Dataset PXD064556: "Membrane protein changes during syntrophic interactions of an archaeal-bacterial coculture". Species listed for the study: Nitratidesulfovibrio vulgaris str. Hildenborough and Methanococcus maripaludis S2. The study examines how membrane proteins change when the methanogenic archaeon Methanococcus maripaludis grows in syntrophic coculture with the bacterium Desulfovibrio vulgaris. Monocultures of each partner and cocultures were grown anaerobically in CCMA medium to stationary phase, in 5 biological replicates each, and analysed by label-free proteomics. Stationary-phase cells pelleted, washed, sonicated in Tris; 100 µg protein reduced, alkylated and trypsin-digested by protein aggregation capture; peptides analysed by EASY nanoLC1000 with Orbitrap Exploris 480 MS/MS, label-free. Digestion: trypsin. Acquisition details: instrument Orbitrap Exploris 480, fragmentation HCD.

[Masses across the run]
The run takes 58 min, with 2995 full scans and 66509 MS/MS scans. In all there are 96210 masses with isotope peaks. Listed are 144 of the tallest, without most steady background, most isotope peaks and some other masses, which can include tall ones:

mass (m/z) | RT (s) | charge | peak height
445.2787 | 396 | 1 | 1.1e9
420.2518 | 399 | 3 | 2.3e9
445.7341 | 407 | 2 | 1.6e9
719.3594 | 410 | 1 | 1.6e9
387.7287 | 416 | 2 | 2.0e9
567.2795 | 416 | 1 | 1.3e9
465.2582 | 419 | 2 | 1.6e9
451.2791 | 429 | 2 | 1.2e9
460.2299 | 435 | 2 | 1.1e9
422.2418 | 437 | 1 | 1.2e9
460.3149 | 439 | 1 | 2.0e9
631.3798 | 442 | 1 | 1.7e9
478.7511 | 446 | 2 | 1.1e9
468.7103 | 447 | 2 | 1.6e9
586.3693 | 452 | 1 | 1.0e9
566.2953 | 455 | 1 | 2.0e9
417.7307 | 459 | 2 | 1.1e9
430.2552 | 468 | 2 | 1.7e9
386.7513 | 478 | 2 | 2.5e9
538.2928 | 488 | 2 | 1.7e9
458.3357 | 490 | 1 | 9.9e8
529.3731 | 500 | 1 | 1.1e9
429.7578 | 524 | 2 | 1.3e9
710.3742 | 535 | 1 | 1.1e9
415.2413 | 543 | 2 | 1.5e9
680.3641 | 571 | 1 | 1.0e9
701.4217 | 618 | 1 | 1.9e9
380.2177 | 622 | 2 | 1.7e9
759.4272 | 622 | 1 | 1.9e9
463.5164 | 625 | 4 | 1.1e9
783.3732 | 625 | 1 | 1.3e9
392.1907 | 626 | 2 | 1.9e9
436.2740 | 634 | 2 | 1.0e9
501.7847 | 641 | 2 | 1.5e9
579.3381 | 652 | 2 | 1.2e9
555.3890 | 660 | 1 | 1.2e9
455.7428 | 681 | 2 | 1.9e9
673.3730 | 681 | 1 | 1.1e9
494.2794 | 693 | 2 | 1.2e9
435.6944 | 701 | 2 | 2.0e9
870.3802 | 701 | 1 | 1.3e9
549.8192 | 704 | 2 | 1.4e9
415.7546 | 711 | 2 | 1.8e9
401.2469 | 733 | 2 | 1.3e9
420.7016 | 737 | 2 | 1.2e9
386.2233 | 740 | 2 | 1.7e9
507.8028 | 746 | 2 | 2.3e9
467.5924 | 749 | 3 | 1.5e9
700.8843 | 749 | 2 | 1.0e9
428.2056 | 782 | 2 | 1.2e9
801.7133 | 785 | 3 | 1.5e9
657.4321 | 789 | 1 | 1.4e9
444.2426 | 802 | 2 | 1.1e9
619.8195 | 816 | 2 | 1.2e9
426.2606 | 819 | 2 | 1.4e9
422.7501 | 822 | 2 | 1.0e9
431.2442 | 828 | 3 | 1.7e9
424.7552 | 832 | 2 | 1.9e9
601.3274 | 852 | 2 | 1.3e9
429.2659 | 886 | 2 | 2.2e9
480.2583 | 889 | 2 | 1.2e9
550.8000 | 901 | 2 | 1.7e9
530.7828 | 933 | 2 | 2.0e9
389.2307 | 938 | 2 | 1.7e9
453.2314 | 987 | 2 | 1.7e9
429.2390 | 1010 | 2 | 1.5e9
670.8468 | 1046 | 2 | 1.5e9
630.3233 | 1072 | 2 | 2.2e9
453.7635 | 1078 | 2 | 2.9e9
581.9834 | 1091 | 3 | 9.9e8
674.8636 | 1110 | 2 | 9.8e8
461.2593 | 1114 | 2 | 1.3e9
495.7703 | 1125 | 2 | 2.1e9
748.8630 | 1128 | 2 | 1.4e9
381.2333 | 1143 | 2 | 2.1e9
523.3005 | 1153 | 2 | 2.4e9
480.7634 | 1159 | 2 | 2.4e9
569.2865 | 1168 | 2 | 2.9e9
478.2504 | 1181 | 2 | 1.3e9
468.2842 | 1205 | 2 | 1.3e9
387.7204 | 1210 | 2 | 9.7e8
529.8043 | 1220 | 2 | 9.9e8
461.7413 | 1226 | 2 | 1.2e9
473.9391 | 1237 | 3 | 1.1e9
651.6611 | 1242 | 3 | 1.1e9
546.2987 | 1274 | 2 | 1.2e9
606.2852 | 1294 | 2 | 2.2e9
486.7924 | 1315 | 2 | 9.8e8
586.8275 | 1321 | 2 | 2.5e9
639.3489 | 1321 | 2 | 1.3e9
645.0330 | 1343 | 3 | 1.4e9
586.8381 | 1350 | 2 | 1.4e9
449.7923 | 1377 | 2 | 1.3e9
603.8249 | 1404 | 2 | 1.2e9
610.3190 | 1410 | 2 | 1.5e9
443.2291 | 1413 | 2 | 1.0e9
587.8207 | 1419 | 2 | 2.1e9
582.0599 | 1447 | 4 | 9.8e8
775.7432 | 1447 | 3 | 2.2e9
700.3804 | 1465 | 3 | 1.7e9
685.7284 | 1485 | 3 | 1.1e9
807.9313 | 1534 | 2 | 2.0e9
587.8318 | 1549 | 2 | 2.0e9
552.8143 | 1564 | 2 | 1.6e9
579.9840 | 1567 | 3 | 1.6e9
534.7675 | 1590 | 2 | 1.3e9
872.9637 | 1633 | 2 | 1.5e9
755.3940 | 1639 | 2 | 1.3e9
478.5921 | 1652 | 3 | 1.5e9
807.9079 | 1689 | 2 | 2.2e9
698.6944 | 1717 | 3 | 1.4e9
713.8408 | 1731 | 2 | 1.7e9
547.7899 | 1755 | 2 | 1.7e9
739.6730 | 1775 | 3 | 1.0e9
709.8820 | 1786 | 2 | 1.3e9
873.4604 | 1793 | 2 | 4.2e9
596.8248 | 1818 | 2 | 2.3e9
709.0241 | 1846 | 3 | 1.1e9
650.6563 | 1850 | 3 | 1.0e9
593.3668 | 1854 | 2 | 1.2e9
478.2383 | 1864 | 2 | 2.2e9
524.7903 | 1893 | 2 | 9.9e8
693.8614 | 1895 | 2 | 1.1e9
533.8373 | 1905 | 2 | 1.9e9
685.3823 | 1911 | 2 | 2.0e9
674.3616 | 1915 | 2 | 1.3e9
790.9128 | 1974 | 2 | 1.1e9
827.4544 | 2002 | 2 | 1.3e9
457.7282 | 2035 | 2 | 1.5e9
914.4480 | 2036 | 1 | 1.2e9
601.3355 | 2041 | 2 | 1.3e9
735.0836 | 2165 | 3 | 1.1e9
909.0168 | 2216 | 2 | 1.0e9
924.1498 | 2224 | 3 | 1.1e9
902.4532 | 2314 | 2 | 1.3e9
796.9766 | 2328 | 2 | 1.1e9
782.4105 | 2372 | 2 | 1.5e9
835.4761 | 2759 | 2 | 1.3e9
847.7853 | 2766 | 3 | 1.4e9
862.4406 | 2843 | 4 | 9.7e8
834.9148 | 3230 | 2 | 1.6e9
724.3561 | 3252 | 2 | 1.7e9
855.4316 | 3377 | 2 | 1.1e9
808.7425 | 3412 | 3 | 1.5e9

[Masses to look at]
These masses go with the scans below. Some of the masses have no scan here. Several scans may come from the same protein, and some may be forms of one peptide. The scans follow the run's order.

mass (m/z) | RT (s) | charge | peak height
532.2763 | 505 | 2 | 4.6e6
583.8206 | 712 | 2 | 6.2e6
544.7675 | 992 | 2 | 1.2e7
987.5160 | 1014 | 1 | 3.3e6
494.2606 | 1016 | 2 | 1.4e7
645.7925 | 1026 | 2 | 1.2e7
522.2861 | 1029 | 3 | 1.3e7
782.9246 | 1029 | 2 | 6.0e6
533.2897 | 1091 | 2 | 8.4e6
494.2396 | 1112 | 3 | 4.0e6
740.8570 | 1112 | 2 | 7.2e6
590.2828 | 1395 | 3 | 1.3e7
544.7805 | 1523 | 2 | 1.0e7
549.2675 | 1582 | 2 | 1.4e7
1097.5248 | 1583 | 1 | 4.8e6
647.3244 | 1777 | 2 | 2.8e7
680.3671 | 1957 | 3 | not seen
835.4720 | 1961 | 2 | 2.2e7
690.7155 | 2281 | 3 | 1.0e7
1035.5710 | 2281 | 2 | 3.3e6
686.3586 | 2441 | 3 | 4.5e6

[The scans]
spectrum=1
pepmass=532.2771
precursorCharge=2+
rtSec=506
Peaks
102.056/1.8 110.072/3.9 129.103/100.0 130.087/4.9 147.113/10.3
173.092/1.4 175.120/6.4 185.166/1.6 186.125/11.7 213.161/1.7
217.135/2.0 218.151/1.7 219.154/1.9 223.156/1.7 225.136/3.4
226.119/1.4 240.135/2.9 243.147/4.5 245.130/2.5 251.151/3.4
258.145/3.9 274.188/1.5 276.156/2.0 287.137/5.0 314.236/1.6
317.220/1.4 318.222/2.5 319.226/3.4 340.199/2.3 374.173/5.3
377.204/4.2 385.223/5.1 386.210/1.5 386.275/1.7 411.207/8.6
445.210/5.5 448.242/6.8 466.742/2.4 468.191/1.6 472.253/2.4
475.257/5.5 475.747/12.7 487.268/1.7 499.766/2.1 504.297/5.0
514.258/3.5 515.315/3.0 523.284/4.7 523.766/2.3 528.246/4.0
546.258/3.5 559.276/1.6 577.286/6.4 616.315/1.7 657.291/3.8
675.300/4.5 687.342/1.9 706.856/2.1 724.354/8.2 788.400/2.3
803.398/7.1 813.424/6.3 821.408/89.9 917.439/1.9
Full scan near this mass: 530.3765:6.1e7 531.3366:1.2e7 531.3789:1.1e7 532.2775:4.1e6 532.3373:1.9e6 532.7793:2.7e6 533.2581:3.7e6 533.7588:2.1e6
Annotation: [(147.113, "y1"), (276.156, "y2"), (377.204, "y3"), (448.242, "y4"), (577.286, "y5"), (724.354, "y6"), (821.408, "y7"), (411.207, "y7++"), (475.257, "y8++"), (243.147, "b3"), (340.199, "b4"), (487.268, "b5"), (616.315, "b6"), (687.342, "b7"), (788.400, "b8"), (917.439, "b9"), (129.103, "y1-H2O"), (130.087, "y1-NH3"), (258.145, "y2-H2O"), (559.276, "y5-H2O"), (803.398, "y7-H2O"), (466.742, "y8-NH3++"), (225.136, "b3-H2O"), (226.119, "b3-NH3"), (523.766, "parent-NH3++"), (173.092, "internal AT"), (186.125, "internal GK"), (217.135, "internal PF-CO"), (245.130, "internal PF"), (374.173, "internal PFE"), (445.210, "internal PFEA"), (546.258, "internal PFEAT"), (675.300, "internal PFEATE"), (102.056, "immonium E")]
Possible identities: {"GGKPFEATEK": "high, 99%"}
Source protein: succinate dehydrogenase (fdrA, Q726C9, Nitratidesulfovibrio vulgaris)

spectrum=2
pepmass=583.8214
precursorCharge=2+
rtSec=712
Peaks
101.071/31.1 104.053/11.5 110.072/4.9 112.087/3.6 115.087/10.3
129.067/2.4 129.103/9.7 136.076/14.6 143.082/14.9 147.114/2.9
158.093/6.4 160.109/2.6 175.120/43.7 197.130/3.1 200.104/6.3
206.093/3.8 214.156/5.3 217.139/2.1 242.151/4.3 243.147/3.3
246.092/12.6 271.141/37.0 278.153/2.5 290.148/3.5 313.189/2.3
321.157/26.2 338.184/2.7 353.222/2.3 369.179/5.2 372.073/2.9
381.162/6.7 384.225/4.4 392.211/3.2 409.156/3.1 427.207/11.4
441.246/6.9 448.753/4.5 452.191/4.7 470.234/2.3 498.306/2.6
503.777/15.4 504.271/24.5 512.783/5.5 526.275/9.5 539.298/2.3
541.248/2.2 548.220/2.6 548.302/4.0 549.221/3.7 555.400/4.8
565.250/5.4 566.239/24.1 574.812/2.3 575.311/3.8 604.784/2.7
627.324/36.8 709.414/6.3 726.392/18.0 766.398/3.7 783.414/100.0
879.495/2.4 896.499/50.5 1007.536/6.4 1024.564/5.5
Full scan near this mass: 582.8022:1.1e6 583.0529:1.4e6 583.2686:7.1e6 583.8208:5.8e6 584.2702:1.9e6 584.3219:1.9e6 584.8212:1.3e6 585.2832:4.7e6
Annotation: [(175.120, "y1"), (290.148, "y2"), (427.207, "y3"), (526.275, "y4"), (627.324, "y5"), (726.392, "y6"), (783.414, "y7"), (392.211, "y7++"), (896.499, "y8"), (448.753, "y8++"), (1024.564, "y9"), (512.783, "y9++"), (548.302, "y10++"), (143.082, "b2"), (271.141, "b3"), (384.225, "b4"), (441.246, "b5"), (158.093, "y1-NH3"), (1007.536, "y9-NH3"), (503.777, "y9-H2O++"), (504.271, "y9-NH3++"), (539.298, "y10-H2O++"), (115.087, "a2"), (243.147, "a3"), (574.812, "parent-H2O++"), (575.311, "parent-NH3++"), (200.104, "internal AQ"), (214.156, "internal QL-CO"), (242.151, "internal QL"), (313.189, "internal AQL"), (338.184, "internal TVH"), (101.071, "immonium Q"), (110.072, "immonium H"), (112.087, "immonium R-NH3")]
Possible identities: {"AAQLGVTVHDR": "high, 99%"}
Source protein: succinate dehydrogenase (fdrA, Q726C9, Nitratidesulfovibrio vulgaris)

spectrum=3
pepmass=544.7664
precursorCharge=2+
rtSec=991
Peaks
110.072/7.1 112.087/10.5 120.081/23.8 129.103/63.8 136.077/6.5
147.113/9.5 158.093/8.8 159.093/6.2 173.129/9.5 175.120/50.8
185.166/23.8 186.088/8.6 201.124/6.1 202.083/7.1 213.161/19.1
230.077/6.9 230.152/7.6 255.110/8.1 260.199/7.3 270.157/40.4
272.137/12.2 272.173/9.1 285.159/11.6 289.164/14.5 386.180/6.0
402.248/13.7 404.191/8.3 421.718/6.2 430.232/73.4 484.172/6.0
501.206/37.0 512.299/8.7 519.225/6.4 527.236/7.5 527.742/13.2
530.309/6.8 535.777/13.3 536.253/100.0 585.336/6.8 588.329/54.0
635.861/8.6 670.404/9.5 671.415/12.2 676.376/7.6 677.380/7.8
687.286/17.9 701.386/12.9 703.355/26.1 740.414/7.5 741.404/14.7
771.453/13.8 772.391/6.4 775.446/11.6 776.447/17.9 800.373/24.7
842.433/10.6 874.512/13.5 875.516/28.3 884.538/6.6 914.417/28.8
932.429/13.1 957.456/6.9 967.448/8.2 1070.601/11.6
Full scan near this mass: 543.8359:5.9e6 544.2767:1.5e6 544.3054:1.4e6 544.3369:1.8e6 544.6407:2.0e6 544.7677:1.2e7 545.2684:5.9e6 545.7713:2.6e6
Annotation: [(175.120, "y1"), (289.164, "y2"), (402.248, "y3"), (588.329, "y4"), (703.355, "y5"), (430.232, "y6++"), (230.077, "b2"), (386.180, "b3"), (501.206, "b4"), (687.286, "b5"), (800.373, "b6"), (914.417, "b7"), (158.093, "y1-NH3"), (272.137, "y2-NH3"), (842.433, "y6-NH3"), (421.718, "y6-NH3++"), (957.456, "y7-NH3"), (202.083, "a2"), (536.253, "parent-NH3++"), (112.087, "immonium R-NH3"), (159.093, "immonium W")]
Possible identities: {"NDRDWLNR": "high, 99%"}
Source protein: succinate dehydrogenase (fdrA, Q726C9, Nitratidesulfovibrio vulgaris)

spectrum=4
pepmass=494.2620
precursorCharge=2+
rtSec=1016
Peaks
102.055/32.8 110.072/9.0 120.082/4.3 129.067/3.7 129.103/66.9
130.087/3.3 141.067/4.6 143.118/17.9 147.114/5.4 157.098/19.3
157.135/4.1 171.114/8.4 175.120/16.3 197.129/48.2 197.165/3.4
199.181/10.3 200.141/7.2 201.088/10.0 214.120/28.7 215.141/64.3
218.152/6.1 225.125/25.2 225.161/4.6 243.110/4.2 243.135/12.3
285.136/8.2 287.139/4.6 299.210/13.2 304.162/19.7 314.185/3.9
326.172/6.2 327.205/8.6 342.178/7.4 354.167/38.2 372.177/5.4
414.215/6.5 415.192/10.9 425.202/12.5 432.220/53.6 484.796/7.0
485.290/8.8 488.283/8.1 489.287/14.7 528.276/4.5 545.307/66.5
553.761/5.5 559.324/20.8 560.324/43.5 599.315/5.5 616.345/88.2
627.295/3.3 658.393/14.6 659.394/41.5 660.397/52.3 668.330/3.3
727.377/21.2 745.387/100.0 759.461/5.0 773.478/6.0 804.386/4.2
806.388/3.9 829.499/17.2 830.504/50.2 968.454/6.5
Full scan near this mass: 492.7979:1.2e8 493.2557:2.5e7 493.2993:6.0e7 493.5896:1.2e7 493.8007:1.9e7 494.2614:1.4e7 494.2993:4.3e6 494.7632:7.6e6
Annotation: [(175.120, "y1"), (304.162, "y2"), (432.220, "y3"), (545.307, "y4"), (616.345, "y5"), (745.387, "y6"), (243.135, "b2"), (372.177, "b3"), (287.139, "y2-NH3"), (414.215, "y3-H2O"), (415.192, "y3-NH3"), (528.276, "y4-NH3"), (599.315, "y5-NH3"), (727.377, "y6-H2O"), (225.125, "b2-H2O"), (354.167, "b3-H2O"), (425.202, "b4-H2O"), (102.055, "a1"), (215.141, "a2"), (201.088, "internal EA")]
Possible identities: {"ELEALQER": "high, 99%"}
Source protein: succinate dehydrogenase (fdrA, Q726C9, Nitratidesulfovibrio vulgaris)
Probable second peptide in the scan: GVGLVAGNVAK (2+), giving y1 147.114, b2 157.098, b3 214.120, y2 218.152, b4 327.205, y5 488.283, y6 559.324, y7 658.393

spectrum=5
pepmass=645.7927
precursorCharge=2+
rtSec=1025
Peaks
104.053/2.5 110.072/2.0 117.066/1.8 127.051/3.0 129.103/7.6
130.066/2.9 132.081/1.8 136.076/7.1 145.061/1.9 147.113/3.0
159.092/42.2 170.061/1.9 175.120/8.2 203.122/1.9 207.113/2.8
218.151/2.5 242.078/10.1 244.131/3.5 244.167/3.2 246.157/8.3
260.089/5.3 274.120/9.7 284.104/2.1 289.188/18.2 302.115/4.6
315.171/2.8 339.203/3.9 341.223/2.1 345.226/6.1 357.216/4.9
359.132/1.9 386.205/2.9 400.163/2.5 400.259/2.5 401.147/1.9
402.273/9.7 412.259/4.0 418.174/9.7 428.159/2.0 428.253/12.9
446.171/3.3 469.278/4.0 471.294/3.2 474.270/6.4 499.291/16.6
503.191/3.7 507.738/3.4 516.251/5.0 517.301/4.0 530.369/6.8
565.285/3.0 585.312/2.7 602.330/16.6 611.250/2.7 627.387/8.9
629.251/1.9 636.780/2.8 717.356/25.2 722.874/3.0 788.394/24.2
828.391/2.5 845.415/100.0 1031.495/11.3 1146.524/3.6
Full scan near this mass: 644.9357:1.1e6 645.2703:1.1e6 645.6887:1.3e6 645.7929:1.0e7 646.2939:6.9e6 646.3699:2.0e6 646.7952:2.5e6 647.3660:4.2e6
Annotation: [(175.120, "y1"), (246.157, "y2"), (345.226, "y3"), (474.270, "y4"), (602.330, "y5"), (717.356, "y6"), (788.394, "y7"), (845.415, "y8"), (1031.495, "y9"), (516.251, "y9++"), (1146.524, "y10"), (145.061, "b2"), (260.089, "b3"), (446.171, "b4"), (503.191, "b5"), (828.391, "y8-NH3"), (507.738, "y9-NH3++"), (127.051, "b2-H2O"), (242.078, "b3-H2O"), (428.159, "b4-H2O"), (117.066, "a2"), (418.174, "a4"), (636.780, "parent-H2O++"), (274.120, "internal DW-CO"), (302.115, "internal DW"), (159.092, "immonium W")]
Possible identities: {"GSDWGADQEVAR": "high, 99%"}
Source protein: succinate dehydrogenase (fdrA, Q726C9, Nitratidesulfovibrio vulgaris)

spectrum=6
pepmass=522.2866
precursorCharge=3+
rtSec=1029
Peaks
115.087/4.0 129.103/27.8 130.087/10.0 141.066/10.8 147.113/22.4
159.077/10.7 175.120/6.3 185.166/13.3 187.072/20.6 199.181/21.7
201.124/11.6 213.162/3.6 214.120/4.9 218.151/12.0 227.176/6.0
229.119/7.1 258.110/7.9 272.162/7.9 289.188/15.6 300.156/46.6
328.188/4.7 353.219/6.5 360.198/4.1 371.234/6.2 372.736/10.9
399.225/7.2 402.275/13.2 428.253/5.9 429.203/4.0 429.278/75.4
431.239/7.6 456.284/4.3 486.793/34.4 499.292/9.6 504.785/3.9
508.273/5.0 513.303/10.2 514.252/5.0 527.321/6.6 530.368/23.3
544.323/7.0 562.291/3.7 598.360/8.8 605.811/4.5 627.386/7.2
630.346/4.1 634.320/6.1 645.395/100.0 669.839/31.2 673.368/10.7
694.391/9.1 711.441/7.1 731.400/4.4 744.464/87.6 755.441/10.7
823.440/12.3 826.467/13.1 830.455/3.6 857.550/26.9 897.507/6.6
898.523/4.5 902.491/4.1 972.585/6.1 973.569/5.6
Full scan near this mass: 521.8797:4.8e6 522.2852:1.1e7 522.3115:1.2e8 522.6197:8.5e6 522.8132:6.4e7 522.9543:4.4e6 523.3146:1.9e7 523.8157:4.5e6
Annotation: [(175.120, "y1"), (694.391, "y6"), (823.440, "y7"), (504.785, "y9++"), (562.291, "y10++"), (605.811, "y11++"), (634.320, "y12++"), (669.839, "y13++"), (227.176, "b2"), (199.181, "a2")]
Possible identities: {"LIAGSDGKESVYAVR": "fairly high, 90%"}
Source protein: succinate dehydrogenase (fdrA, Q726C9, Nitratidesulfovibrio vulgaris)
Probable second peptide in the scan: ADLVDKIAAK (2+), giving y1 147.113, b2 187.072, y2 218.151, y3 289.188, b3 300.156, b4 399.225, y4 402.275, b5 514.252, y5 530.368, y6 645.395, y7 744.464, b8 826.467, y8 857.550, b9 897.507

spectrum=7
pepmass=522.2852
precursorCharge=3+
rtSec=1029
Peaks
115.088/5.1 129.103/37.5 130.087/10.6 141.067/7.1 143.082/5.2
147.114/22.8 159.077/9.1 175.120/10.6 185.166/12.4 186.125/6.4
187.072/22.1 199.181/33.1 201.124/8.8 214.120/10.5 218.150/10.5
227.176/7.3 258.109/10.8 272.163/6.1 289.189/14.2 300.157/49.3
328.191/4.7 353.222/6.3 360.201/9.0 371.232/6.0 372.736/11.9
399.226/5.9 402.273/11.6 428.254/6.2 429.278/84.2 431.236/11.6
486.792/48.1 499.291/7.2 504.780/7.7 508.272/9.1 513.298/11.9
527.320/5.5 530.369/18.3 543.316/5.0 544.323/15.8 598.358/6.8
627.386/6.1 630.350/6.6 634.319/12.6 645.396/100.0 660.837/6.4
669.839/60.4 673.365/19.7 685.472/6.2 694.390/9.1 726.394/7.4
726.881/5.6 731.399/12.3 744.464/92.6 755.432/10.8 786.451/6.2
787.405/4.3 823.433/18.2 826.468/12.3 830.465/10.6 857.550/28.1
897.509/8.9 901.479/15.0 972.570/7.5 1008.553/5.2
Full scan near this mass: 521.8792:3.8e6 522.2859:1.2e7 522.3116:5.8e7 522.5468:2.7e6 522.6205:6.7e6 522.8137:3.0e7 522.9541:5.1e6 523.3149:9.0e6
The same precursor as scan 6 and at about the same time. Shared peaks include that scan's b2, y1, y6, y7, y9++, y12++ and y13++.
Annotation: [(175.120, "y1"), (694.390, "y6"), (823.433, "y7"), (1008.553, "y9"), (504.780, "y9++"), (634.319, "y12++"), (669.839, "y13++"), (227.176, "b2"), (660.837, "y13-H2O++"), (199.181, "a2")]
Possible identities: {"LIAGSDGKESVYAVR": "fairly high, 90%"}
Source protein: succinate dehydrogenase (fdrA, Q726C9, Nitratidesulfovibrio vulgaris)
Probable second peptide in the scan: ADLVDKIAAK (2+), giving y1 147.114, b2 187.072, y2 218.150, y3 289.189, b3 300.157, b4 399.226, y4 402.273, y5 530.369, y6 645.396, y7 744.464, b7 755.432, b8 826.468, y8 857.550, b9 897.509, y9 972.570

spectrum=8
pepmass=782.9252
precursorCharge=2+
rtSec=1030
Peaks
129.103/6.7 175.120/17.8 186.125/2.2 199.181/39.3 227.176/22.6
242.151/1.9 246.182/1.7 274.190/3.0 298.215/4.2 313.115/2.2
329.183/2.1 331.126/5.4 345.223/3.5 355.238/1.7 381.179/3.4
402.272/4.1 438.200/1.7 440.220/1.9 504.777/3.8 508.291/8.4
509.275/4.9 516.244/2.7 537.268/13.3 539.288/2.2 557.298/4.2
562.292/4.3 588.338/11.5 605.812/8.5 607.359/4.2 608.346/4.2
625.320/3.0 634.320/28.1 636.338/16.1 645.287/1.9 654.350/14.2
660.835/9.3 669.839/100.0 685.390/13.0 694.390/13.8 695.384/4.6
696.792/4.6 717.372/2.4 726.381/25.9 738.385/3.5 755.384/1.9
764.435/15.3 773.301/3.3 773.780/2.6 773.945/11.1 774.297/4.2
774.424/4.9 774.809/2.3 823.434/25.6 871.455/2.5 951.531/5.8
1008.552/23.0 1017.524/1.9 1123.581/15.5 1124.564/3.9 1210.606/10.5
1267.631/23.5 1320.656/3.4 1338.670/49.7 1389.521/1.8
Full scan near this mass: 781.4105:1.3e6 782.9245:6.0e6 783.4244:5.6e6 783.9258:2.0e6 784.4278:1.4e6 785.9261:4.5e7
Same neutral mass as scan 7, in a different charge state and at about the same time. The peaks in common include that scan's b2, y1, y6, y7, y9, y9++, y12++ and y13++.
Annotation: [(175.120, "y1"), (274.190, "y2"), (345.223, "y3"), (508.291, "y4"), (607.359, "y5"), (694.390, "y6"), (823.434, "y7"), (951.531, "y8"), (1008.552, "y9"), (504.777, "y9++"), (1123.581, "y10"), (562.292, "y10++"), (1210.606, "y11"), (605.812, "y11++"), (1267.631, "y12"), (634.320, "y12++"), (1338.670, "y13"), (669.839, "y13++"), (726.381, "y14++"), (227.176, "b2"), (298.215, "b3"), (355.238, "b4"), (557.298, "b6"), (871.455, "b9"), (625.320, "y12-H2O++"), (1320.656, "y13-H2O"), (660.835, "y13-H2O++"), (717.372, "y14-H2O++"), (539.288, "b6-H2O"), (199.181, "a2"), (186.125, "internal GK"), (242.151, "internal IAG"), (329.183, "internal IAGS"), (331.126, "internal AGSD")]
Possible identities: {"LIAGSDGKESVYAVR": "high, 99%"}
Source protein: succinate dehydrogenase (fdrA, Q726C9, Nitratidesulfovibrio vulgaris)

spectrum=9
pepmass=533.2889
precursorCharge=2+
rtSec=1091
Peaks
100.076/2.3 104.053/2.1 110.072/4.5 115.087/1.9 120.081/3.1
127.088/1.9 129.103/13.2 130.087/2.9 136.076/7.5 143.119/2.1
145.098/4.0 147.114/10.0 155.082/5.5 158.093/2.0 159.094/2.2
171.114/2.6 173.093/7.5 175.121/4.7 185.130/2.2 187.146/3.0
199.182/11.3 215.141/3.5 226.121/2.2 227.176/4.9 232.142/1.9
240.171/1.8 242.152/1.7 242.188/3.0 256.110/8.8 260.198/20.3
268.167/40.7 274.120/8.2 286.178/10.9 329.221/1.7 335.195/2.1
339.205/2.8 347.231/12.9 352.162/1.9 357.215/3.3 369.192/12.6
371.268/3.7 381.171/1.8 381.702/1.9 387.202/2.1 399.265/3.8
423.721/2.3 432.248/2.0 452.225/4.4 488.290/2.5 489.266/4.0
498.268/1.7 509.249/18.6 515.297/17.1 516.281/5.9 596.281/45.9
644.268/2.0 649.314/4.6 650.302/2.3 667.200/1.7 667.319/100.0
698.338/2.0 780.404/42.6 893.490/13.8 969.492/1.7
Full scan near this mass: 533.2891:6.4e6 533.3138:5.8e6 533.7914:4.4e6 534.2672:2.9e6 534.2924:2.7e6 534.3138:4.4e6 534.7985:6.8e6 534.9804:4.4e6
Annotation: [(175.121, "y1"), (232.142, "y2"), (452.225, "y4"), (509.249, "y5"), (596.281, "y6"), (667.319, "y7"), (780.404, "y8"), (893.490, "y9"), (173.093, "b2"), (286.178, "b3"), (399.265, "b4"), (158.093, "y1-NH3"), (649.314, "y7-H2O"), (381.702, "y8-H2O++"), (155.082, "b2-H2O"), (268.167, "b3-H2O"), (145.098, "a2"), (371.268, "a4"), (185.130, "internal IA"), (187.146, "internal TL-CO"), (199.182, "internal LI-CO"), (215.141, "internal TL"), (227.176, "internal LI"), (136.076, "immonium Y")]
Possible identities: {"ATLIASGGYGR": "high, 99%"}
Source protein: succinate dehydrogenase (fdrA, Q726C9, Nitratidesulfovibrio vulgaris)

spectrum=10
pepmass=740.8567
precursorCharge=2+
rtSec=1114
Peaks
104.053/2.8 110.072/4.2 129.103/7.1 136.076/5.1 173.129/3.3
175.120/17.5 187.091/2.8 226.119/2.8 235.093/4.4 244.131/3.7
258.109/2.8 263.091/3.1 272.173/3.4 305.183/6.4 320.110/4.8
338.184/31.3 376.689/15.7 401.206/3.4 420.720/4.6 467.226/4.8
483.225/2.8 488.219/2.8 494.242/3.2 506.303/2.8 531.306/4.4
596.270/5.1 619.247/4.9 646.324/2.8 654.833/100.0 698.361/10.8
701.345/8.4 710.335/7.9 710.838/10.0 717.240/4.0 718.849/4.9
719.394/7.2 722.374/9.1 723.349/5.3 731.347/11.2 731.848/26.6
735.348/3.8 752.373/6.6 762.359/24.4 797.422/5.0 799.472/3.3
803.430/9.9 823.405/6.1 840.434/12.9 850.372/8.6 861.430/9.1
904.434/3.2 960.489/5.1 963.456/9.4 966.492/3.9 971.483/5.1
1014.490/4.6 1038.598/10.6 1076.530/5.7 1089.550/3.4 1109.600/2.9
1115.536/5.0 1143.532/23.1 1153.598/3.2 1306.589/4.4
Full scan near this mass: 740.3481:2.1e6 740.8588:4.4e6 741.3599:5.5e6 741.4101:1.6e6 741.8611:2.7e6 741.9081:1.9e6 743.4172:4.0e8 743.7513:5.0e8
Annotation: [(175.120, "y1"), (338.184, "y2"), (467.226, "y3"), (596.270, "y4"), (752.373, "y5"), (654.833, "y11++"), (1014.490, "b10"), (1143.532, "b11"), (1306.589, "b12"), (735.348, "y5-NH3"), (850.372, "y6-NH3"), (963.456, "y7-NH3"), (646.324, "y11-NH3++"), (483.225, "b6-H2O"), (1115.536, "a11"), (731.848, "parent-H2O++"), (136.076, "immonium Y")]
Possible identities: {"GDGGTLLDREEYR": "high, 99%"}
Source protein: succinate dehydrogenase (fdrA, Q726C9, Nitratidesulfovibrio vulgaris)

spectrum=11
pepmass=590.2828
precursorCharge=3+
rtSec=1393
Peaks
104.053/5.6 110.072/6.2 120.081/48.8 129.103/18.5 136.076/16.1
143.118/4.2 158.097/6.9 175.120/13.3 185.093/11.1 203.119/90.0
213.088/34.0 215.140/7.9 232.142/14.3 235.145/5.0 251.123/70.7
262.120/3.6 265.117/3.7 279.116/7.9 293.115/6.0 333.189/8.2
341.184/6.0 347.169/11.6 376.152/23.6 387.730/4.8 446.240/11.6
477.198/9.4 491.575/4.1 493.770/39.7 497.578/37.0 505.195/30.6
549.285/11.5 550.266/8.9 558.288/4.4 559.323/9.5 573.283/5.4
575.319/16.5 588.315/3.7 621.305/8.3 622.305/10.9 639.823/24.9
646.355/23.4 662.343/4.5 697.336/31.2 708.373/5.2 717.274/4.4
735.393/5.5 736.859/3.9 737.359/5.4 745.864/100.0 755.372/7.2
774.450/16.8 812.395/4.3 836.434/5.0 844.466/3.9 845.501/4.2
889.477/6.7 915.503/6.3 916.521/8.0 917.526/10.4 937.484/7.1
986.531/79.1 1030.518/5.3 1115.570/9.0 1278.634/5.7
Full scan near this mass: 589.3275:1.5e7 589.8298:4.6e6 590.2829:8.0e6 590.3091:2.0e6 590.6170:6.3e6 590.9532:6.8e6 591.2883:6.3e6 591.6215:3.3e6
Annotation: [(175.120, "y1"), (333.189, "y3"), (575.319, "y5"), (646.355, "y6"), (774.450, "y7"), (387.730, "y7++"), (889.477, "y8"), (986.531, "y9"), (493.770, "y9++"), (1115.570, "y10"), (558.288, "y10++"), (1278.634, "y11"), (639.823, "y11++"), (697.336, "y12++"), (745.864, "y13++"), (497.578, "y13+++"), (279.116, "b2"), (549.285, "y10-H2O++"), (736.859, "y13-H2O++"), (251.123, "a2"), (185.093, "internal PD-CO"), (213.088, "internal PD"), (293.115, "internal YE"), (341.184, "internal PDK"), (376.152, "internal PDY"), (505.195, "internal PDYE"), (717.274, "internal PDYEPD"), (104.053, "immonium M"), (120.081, "immonium F"), (136.076, "immonium Y"), (737.359, "y13-H2O++ isotope")]
Possible identities: {"FMPDYEPDKAELASR": "high, 99%"}
Source protein: succinate dehydrogenase (fdrA, Q726C9, Nitratidesulfovibrio vulgaris)

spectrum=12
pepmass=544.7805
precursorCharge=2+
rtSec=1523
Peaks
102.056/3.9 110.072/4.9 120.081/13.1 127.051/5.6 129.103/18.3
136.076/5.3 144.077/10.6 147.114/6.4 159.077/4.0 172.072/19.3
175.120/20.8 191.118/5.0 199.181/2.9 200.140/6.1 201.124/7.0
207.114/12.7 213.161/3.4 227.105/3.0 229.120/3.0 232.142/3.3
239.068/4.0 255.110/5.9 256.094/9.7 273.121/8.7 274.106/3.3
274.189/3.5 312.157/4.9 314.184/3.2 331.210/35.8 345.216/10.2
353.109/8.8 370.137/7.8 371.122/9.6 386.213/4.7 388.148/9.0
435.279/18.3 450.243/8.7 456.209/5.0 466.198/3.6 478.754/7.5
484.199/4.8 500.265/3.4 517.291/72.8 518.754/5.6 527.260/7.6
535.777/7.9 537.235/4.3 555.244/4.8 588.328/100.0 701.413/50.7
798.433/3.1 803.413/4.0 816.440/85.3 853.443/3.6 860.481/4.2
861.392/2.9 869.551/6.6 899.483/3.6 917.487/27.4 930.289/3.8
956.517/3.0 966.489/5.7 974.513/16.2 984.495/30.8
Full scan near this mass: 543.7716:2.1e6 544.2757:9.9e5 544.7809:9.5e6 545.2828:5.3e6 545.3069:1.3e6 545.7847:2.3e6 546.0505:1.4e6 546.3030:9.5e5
Annotation: [(175.120, "y1"), (274.189, "y2"), (331.210, "y3"), (517.291, "y4"), (588.328, "y5"), (701.413, "y6"), (816.440, "y7"), (917.487, "y8"), (974.513, "y9"), (172.072, "b2"), (273.121, "b3"), (388.148, "b4"), (314.184, "y3-NH3"), (500.265, "y4-NH3"), (798.433, "y7-H2O"), (899.483, "y8-H2O"), (450.243, "y8-H2O++"), (478.754, "y9-H2O++"), (255.110, "b3-H2O"), (256.094, "b3-NH3"), (370.137, "b4-H2O"), (371.122, "b4-NH3"), (555.244, "b6-NH3"), (144.077, "a2"), (535.777, "parent-H2O++"), (159.077, "internal GT"), (201.124, "internal DL-CO"), (229.120, "internal DL"), (274.106, "internal GTD")]
Possible identities: {"NGTDLAWGVR": "high, 99%"}
Source protein: succinate dehydrogenase (fdrA, Q726C9, Nitratidesulfovibrio vulgaris)

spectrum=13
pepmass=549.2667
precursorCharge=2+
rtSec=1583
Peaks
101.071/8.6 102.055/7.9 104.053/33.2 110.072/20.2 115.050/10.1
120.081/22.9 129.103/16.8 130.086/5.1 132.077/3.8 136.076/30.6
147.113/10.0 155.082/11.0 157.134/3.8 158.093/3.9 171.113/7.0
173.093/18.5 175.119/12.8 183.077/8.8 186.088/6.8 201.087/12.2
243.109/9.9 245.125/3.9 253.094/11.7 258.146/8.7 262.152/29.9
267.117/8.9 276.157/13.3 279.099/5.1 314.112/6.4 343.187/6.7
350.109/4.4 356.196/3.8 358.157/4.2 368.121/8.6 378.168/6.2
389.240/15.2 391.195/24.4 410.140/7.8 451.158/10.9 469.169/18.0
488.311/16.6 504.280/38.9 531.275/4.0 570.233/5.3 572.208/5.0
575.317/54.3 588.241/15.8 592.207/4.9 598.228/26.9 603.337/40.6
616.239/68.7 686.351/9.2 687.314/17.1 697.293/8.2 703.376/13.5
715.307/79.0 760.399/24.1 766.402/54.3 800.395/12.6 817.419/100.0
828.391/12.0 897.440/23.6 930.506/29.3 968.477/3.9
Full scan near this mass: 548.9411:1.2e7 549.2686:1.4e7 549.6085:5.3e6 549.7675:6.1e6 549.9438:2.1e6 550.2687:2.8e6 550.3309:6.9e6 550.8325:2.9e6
Annotation: [(147.113, "y1"), (276.157, "y2"), (389.240, "y3"), (488.311, "y4"), (603.337, "y5"), (766.402, "y6"), (897.440, "y7"), (968.477, "y8"), (201.087, "b2"), (129.103, "y1-H2O"), (130.086, "y1-NH3"), (258.146, "y2-H2O"), (183.077, "b2-H2O"), (592.207, "b5-H2O"), (102.055, "a1"), (173.093, "a2"), (378.168, "internal YDV"), (410.140, "internal MYD"), (104.053, "immonium M"), (136.076, "immonium Y")]
Possible identities: {"EAMYDVLEK": "high, 99%"}
Source protein: succinate dehydrogenase (fdrA, Q726C9, Nitratidesulfovibrio vulgaris)
Probable second peptide in the scan: HDDTFVLGGQALESR (3+), giving y1 175.119, b2 253.094, y2 262.152, b3 368.121, y3 391.195, b4 469.169, y4 504.280, y5 575.317, b5 616.239, y6 703.376, b6 715.307, y7 760.399, y8 817.419, b7 828.391, y9 930.506

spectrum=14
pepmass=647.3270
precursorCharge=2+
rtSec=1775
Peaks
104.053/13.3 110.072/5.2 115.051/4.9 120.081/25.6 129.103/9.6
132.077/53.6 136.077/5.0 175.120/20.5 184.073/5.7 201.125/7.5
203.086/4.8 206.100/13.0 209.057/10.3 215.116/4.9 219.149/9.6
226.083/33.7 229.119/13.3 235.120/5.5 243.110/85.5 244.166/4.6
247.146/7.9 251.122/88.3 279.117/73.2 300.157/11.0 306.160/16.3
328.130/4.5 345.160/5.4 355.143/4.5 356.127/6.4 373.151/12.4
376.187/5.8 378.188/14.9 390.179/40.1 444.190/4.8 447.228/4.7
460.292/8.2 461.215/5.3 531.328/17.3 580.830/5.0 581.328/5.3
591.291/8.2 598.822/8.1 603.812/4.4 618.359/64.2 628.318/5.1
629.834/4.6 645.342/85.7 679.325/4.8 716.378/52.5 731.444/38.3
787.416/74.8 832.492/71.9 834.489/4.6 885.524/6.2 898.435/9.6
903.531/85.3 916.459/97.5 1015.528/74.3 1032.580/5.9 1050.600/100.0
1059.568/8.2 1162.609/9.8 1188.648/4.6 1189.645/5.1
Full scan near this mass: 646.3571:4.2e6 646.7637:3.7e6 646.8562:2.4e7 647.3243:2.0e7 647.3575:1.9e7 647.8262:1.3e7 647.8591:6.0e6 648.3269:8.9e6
Annotation: [(175.120, "y1"), (306.160, "y2"), (645.342, "y5"), (716.378, "y6"), (787.416, "y7"), (916.459, "y8"), (1015.528, "y9"), (279.117, "b2"), (378.188, "b3"), (628.318, "y5-NH3"), (251.122, "a2"), (201.125, "internal VE-CO"), (219.149, "internal FV-CO"), (229.119, "internal VE"), (247.146, "internal FV"), (300.157, "internal VEA"), (376.187, "internal FVE"), (447.228, "internal FVEA"), (104.053, "immonium M"), (120.081, "immonium F")]
Possible identities: {"MFVEAAPIEMR": "high, 99%"}
Source protein: succinate dehydrogenase (fdrA, Q726C9, Nitratidesulfovibrio vulgaris)
Probable second peptide in the scan: NQFATLSATLAR (2+), giving b2 243.110, b3 390.179, y4 460.292, b4 461.215, y5 531.328, y6 618.359, y7 731.444, y8 832.492, y9 903.531, y10 1050.600

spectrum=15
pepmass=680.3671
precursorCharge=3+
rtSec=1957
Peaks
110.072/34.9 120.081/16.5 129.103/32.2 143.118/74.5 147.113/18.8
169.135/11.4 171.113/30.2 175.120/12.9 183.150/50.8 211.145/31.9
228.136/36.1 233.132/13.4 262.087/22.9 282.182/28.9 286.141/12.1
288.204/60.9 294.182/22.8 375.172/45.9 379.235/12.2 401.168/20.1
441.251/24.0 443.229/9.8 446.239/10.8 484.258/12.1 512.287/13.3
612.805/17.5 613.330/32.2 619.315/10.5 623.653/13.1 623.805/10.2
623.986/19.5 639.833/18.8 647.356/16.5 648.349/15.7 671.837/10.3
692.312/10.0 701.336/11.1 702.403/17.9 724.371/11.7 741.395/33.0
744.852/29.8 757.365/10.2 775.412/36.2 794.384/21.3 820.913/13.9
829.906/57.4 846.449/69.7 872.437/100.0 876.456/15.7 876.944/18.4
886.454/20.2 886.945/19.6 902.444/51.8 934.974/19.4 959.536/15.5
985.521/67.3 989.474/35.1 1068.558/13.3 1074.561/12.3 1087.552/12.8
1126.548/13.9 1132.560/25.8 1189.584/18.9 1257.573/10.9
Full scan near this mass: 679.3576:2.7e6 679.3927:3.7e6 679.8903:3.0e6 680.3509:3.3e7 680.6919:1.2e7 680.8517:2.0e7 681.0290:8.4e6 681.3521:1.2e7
Annotation: [(175.120, "y1"), (288.204, "y2"), (702.403, "y5"), (1087.552, "b11"), (612.805, "b12++"), (876.456, "b16++"), (282.182, "b3-NH3"), (110.072, "immonium H")]
Possible identities: {"KGLGVEGPYGEHLWLDIR": "fairly high, 90%"}
Source protein: succinate dehydrogenase (fdrA, Q726C9, Nitratidesulfovibrio vulgaris)
Probable second peptide in the scan: INM(+15.99)IMQTAFFK (2+), giving y1 147.113, b2 228.136, y2 294.182, b3 375.172, y3 441.251, y4 512.287, y6 741.395, y7 872.437, y8 985.521, y9 1132.560

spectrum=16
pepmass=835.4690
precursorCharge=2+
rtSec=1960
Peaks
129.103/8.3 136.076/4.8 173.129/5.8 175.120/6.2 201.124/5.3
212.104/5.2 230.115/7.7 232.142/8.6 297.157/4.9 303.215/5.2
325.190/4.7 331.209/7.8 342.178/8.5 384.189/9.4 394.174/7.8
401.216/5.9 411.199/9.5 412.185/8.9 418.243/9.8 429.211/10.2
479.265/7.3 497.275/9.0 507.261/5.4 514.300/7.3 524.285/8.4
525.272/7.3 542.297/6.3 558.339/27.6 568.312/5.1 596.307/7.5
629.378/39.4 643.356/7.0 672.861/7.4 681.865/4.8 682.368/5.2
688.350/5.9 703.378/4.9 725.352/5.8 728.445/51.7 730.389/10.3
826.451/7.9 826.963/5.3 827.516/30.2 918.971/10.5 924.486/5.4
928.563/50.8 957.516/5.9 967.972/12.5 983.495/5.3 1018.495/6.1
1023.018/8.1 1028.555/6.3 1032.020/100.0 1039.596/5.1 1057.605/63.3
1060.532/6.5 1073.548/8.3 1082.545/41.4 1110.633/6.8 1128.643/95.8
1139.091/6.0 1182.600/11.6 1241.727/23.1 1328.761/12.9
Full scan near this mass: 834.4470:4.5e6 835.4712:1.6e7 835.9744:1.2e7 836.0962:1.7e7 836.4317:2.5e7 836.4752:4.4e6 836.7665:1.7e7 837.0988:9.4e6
Annotation: [(175.120, "y1"), (232.142, "y2"), (331.209, "y3"), (558.339, "y6"), (629.378, "y7"), (728.445, "y8"), (827.516, "y9"), (928.563, "y10"), (1057.605, "y11"), (1128.643, "y12"), (1241.727, "y13"), (1328.761, "y14"), (342.178, "b4"), (429.211, "b5"), (542.297, "b6"), (1039.596, "y11-H2O"), (1110.633, "y12-H2O"), (411.199, "b5-H2O"), (412.185, "b5-NH3"), (524.285, "b6-H2O"), (525.272, "b6-NH3"), (596.307, "b7-NH3"), (725.352, "b8-NH3"), (924.486, "b10-H2O"), (401.216, "a5"), (514.300, "a6"), (826.963, "parent-NH3++"), (173.129, "internal SL-CO"), (201.124, "internal SL")]
Possible identities: {"LGGNSLAETVVAGGIVGR": "high, 99%"}
Source protein: succinate dehydrogenase (fdrA, Q726C9, Nitratidesulfovibrio vulgaris)
Probable second peptide in the scan: ALDIHLAHVYQTLANISPDGARK (3+), giving y2 303.215, y6 643.356, y7 730.389, y9 957.516, y10 1028.555

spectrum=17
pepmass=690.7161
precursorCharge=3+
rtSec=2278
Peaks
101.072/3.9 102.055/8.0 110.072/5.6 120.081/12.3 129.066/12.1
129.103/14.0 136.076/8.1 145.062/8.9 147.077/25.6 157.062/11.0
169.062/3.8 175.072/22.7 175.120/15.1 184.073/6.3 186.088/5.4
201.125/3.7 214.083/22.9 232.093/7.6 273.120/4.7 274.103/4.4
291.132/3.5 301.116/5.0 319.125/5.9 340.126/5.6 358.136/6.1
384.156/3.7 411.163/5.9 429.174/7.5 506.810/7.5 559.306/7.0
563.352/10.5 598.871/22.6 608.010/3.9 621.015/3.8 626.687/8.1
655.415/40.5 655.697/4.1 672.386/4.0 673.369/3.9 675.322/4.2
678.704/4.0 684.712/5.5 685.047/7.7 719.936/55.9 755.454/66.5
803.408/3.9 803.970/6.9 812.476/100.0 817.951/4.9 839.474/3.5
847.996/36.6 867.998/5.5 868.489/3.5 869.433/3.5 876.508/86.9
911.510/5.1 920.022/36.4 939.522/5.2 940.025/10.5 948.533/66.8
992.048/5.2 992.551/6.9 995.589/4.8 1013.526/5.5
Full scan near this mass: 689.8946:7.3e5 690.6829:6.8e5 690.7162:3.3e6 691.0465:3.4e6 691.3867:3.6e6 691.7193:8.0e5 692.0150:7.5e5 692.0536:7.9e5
Annotation: [(175.120, "y1"), (559.306, "y5"), (672.386, "y6"), (506.810, "y9++"), (563.352, "y10++"), (598.871, "y11++"), (655.415, "y12++"), (719.936, "y13++"), (755.454, "y14++"), (812.476, "y15++"), (847.996, "y16++"), (876.508, "y17++"), (920.022, "y18++"), (948.533, "y19++"), (992.048, "y20++"), (175.072, "b2"), (232.093, "b3"), (319.125, "b4"), (995.589, "y9-NH3"), (803.970, "y15-NH3++"), (839.474, "y16-NH3++"), (867.998, "y17-NH3++"), (911.510, "y18-NH3++"), (939.522, "y19-H2O++"), (940.025, "y19-NH3++"), (157.062, "b2-H2O"), (214.083, "b3-H2O"), (301.116, "b4-H2O"), (358.136, "b5-H2O"), (429.174, "b6-H2O"), (147.077, "a2"), (291.132, "a4"), (684.712, "parent-H2O+++"), (101.072, "internal GA-CO"), (129.066, "internal GA"), (145.062, "internal SG"), (186.088, "internal AN"), (273.120, "internal GSGA"), (102.055, "immonium E"), (685.047, "parent-H2O+++ isotope"), (992.551, "y20++ isotope")]
Possible identities: {"SSGSGANAELALALRLPGMVR": "high, 99%"}
Source protein: succinate dehydrogenase (fdrA, Q726C9, Nitratidesulfovibrio vulgaris)

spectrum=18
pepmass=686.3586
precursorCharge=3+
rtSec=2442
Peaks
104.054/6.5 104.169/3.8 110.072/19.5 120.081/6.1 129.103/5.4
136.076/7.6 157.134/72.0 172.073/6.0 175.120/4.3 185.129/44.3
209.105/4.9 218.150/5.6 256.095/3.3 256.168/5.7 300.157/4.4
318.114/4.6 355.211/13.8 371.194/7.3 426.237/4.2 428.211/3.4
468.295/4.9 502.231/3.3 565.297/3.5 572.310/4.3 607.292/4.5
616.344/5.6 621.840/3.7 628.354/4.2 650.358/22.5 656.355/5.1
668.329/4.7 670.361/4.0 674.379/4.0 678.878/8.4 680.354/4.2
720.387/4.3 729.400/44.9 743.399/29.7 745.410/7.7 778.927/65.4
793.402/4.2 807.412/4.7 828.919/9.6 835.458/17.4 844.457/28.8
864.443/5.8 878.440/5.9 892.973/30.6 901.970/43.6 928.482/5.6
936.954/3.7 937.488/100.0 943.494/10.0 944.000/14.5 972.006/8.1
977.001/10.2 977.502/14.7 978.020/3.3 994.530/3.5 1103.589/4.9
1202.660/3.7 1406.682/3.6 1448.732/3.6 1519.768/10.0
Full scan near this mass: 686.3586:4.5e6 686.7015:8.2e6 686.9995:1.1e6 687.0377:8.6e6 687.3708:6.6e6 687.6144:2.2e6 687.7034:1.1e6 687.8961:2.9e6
Annotation: [(175.120, "y1"), (616.344, "y5"), (572.310, "y9++"), (621.840, "y10++"), (650.358, "y11++"), (743.399, "y12++"), (835.458, "y14++"), (892.973, "y15++"), (943.494, "y16++"), (972.006, "y17++"), (172.073, "b2"), (256.095, "b3-NH3"), (680.354, "parent-H2O+++"), (300.157, "internal DLA"), (371.194, "internal LQE"), (944.000, "y16++ isotope")]
Possible identities: {"NGTDLAWGVRELEALQER": "high, 99%"}
Source protein: succinate dehydrogenase (fdrA, Q726C9, Nitratidesulfovibrio vulgaris)

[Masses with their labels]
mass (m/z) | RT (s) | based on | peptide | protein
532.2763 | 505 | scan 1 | GGKPFEATEK | fdrA
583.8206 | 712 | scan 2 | AAQLGVTVHDR | fdrA
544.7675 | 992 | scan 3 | NDRDWLNR | fdrA
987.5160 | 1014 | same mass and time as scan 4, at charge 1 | ELEALQER | fdrA
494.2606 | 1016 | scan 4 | ELEALQER | fdrA
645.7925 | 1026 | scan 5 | GSDWGADQEVAR | fdrA
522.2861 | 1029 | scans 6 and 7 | LIAGSDGKESVYAVR | fdrA
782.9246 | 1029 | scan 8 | LIAGSDGKESVYAVR | fdrA
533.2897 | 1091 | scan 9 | ATLIASGGYGR | fdrA
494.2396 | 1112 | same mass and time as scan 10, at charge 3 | GDGGTLLDREEYR | fdrA
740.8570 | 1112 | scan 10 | GDGGTLLDREEYR | fdrA
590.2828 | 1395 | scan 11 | FMPDYEPDKAELASR | fdrA
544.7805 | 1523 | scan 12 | NGTDLAWGVR | fdrA
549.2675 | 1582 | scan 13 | EAMYDVLEK | fdrA
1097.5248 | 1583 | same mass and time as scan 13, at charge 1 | EAMYDVLEK | fdrA
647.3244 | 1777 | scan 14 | MFVEAAPIEMR | fdrA
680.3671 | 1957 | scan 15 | KGLGVEGPYGEHLWLDIR | fdrA
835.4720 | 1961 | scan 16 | LGGNSLAETVVAGGIVGR | fdrA
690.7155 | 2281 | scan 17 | SSGSGANAELALALRLPGMVR | fdrA
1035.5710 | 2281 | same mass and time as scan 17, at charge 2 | SSGSGANAELALALRLPGMVR | fdrA
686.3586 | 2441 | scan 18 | NGTDLAWGVRELEALQER | fdrA

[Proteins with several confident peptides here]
- Scans 1, 2, 3, 4, 5, 6, 7, 8, 9, 10, 11, 12, 13, 14, 15, 16, 17 and 18: 16 peptides of succinate dehydrogenase (fdrA, Q726C9, Nitratidesulfovibrio vulgaris). These scans cover residues 76-98, 120-129, 168-178, 211-221, 274-301, 314-331, 406-423, 455-478, 485-502, 510-530 and 558-565 of its 612 residues.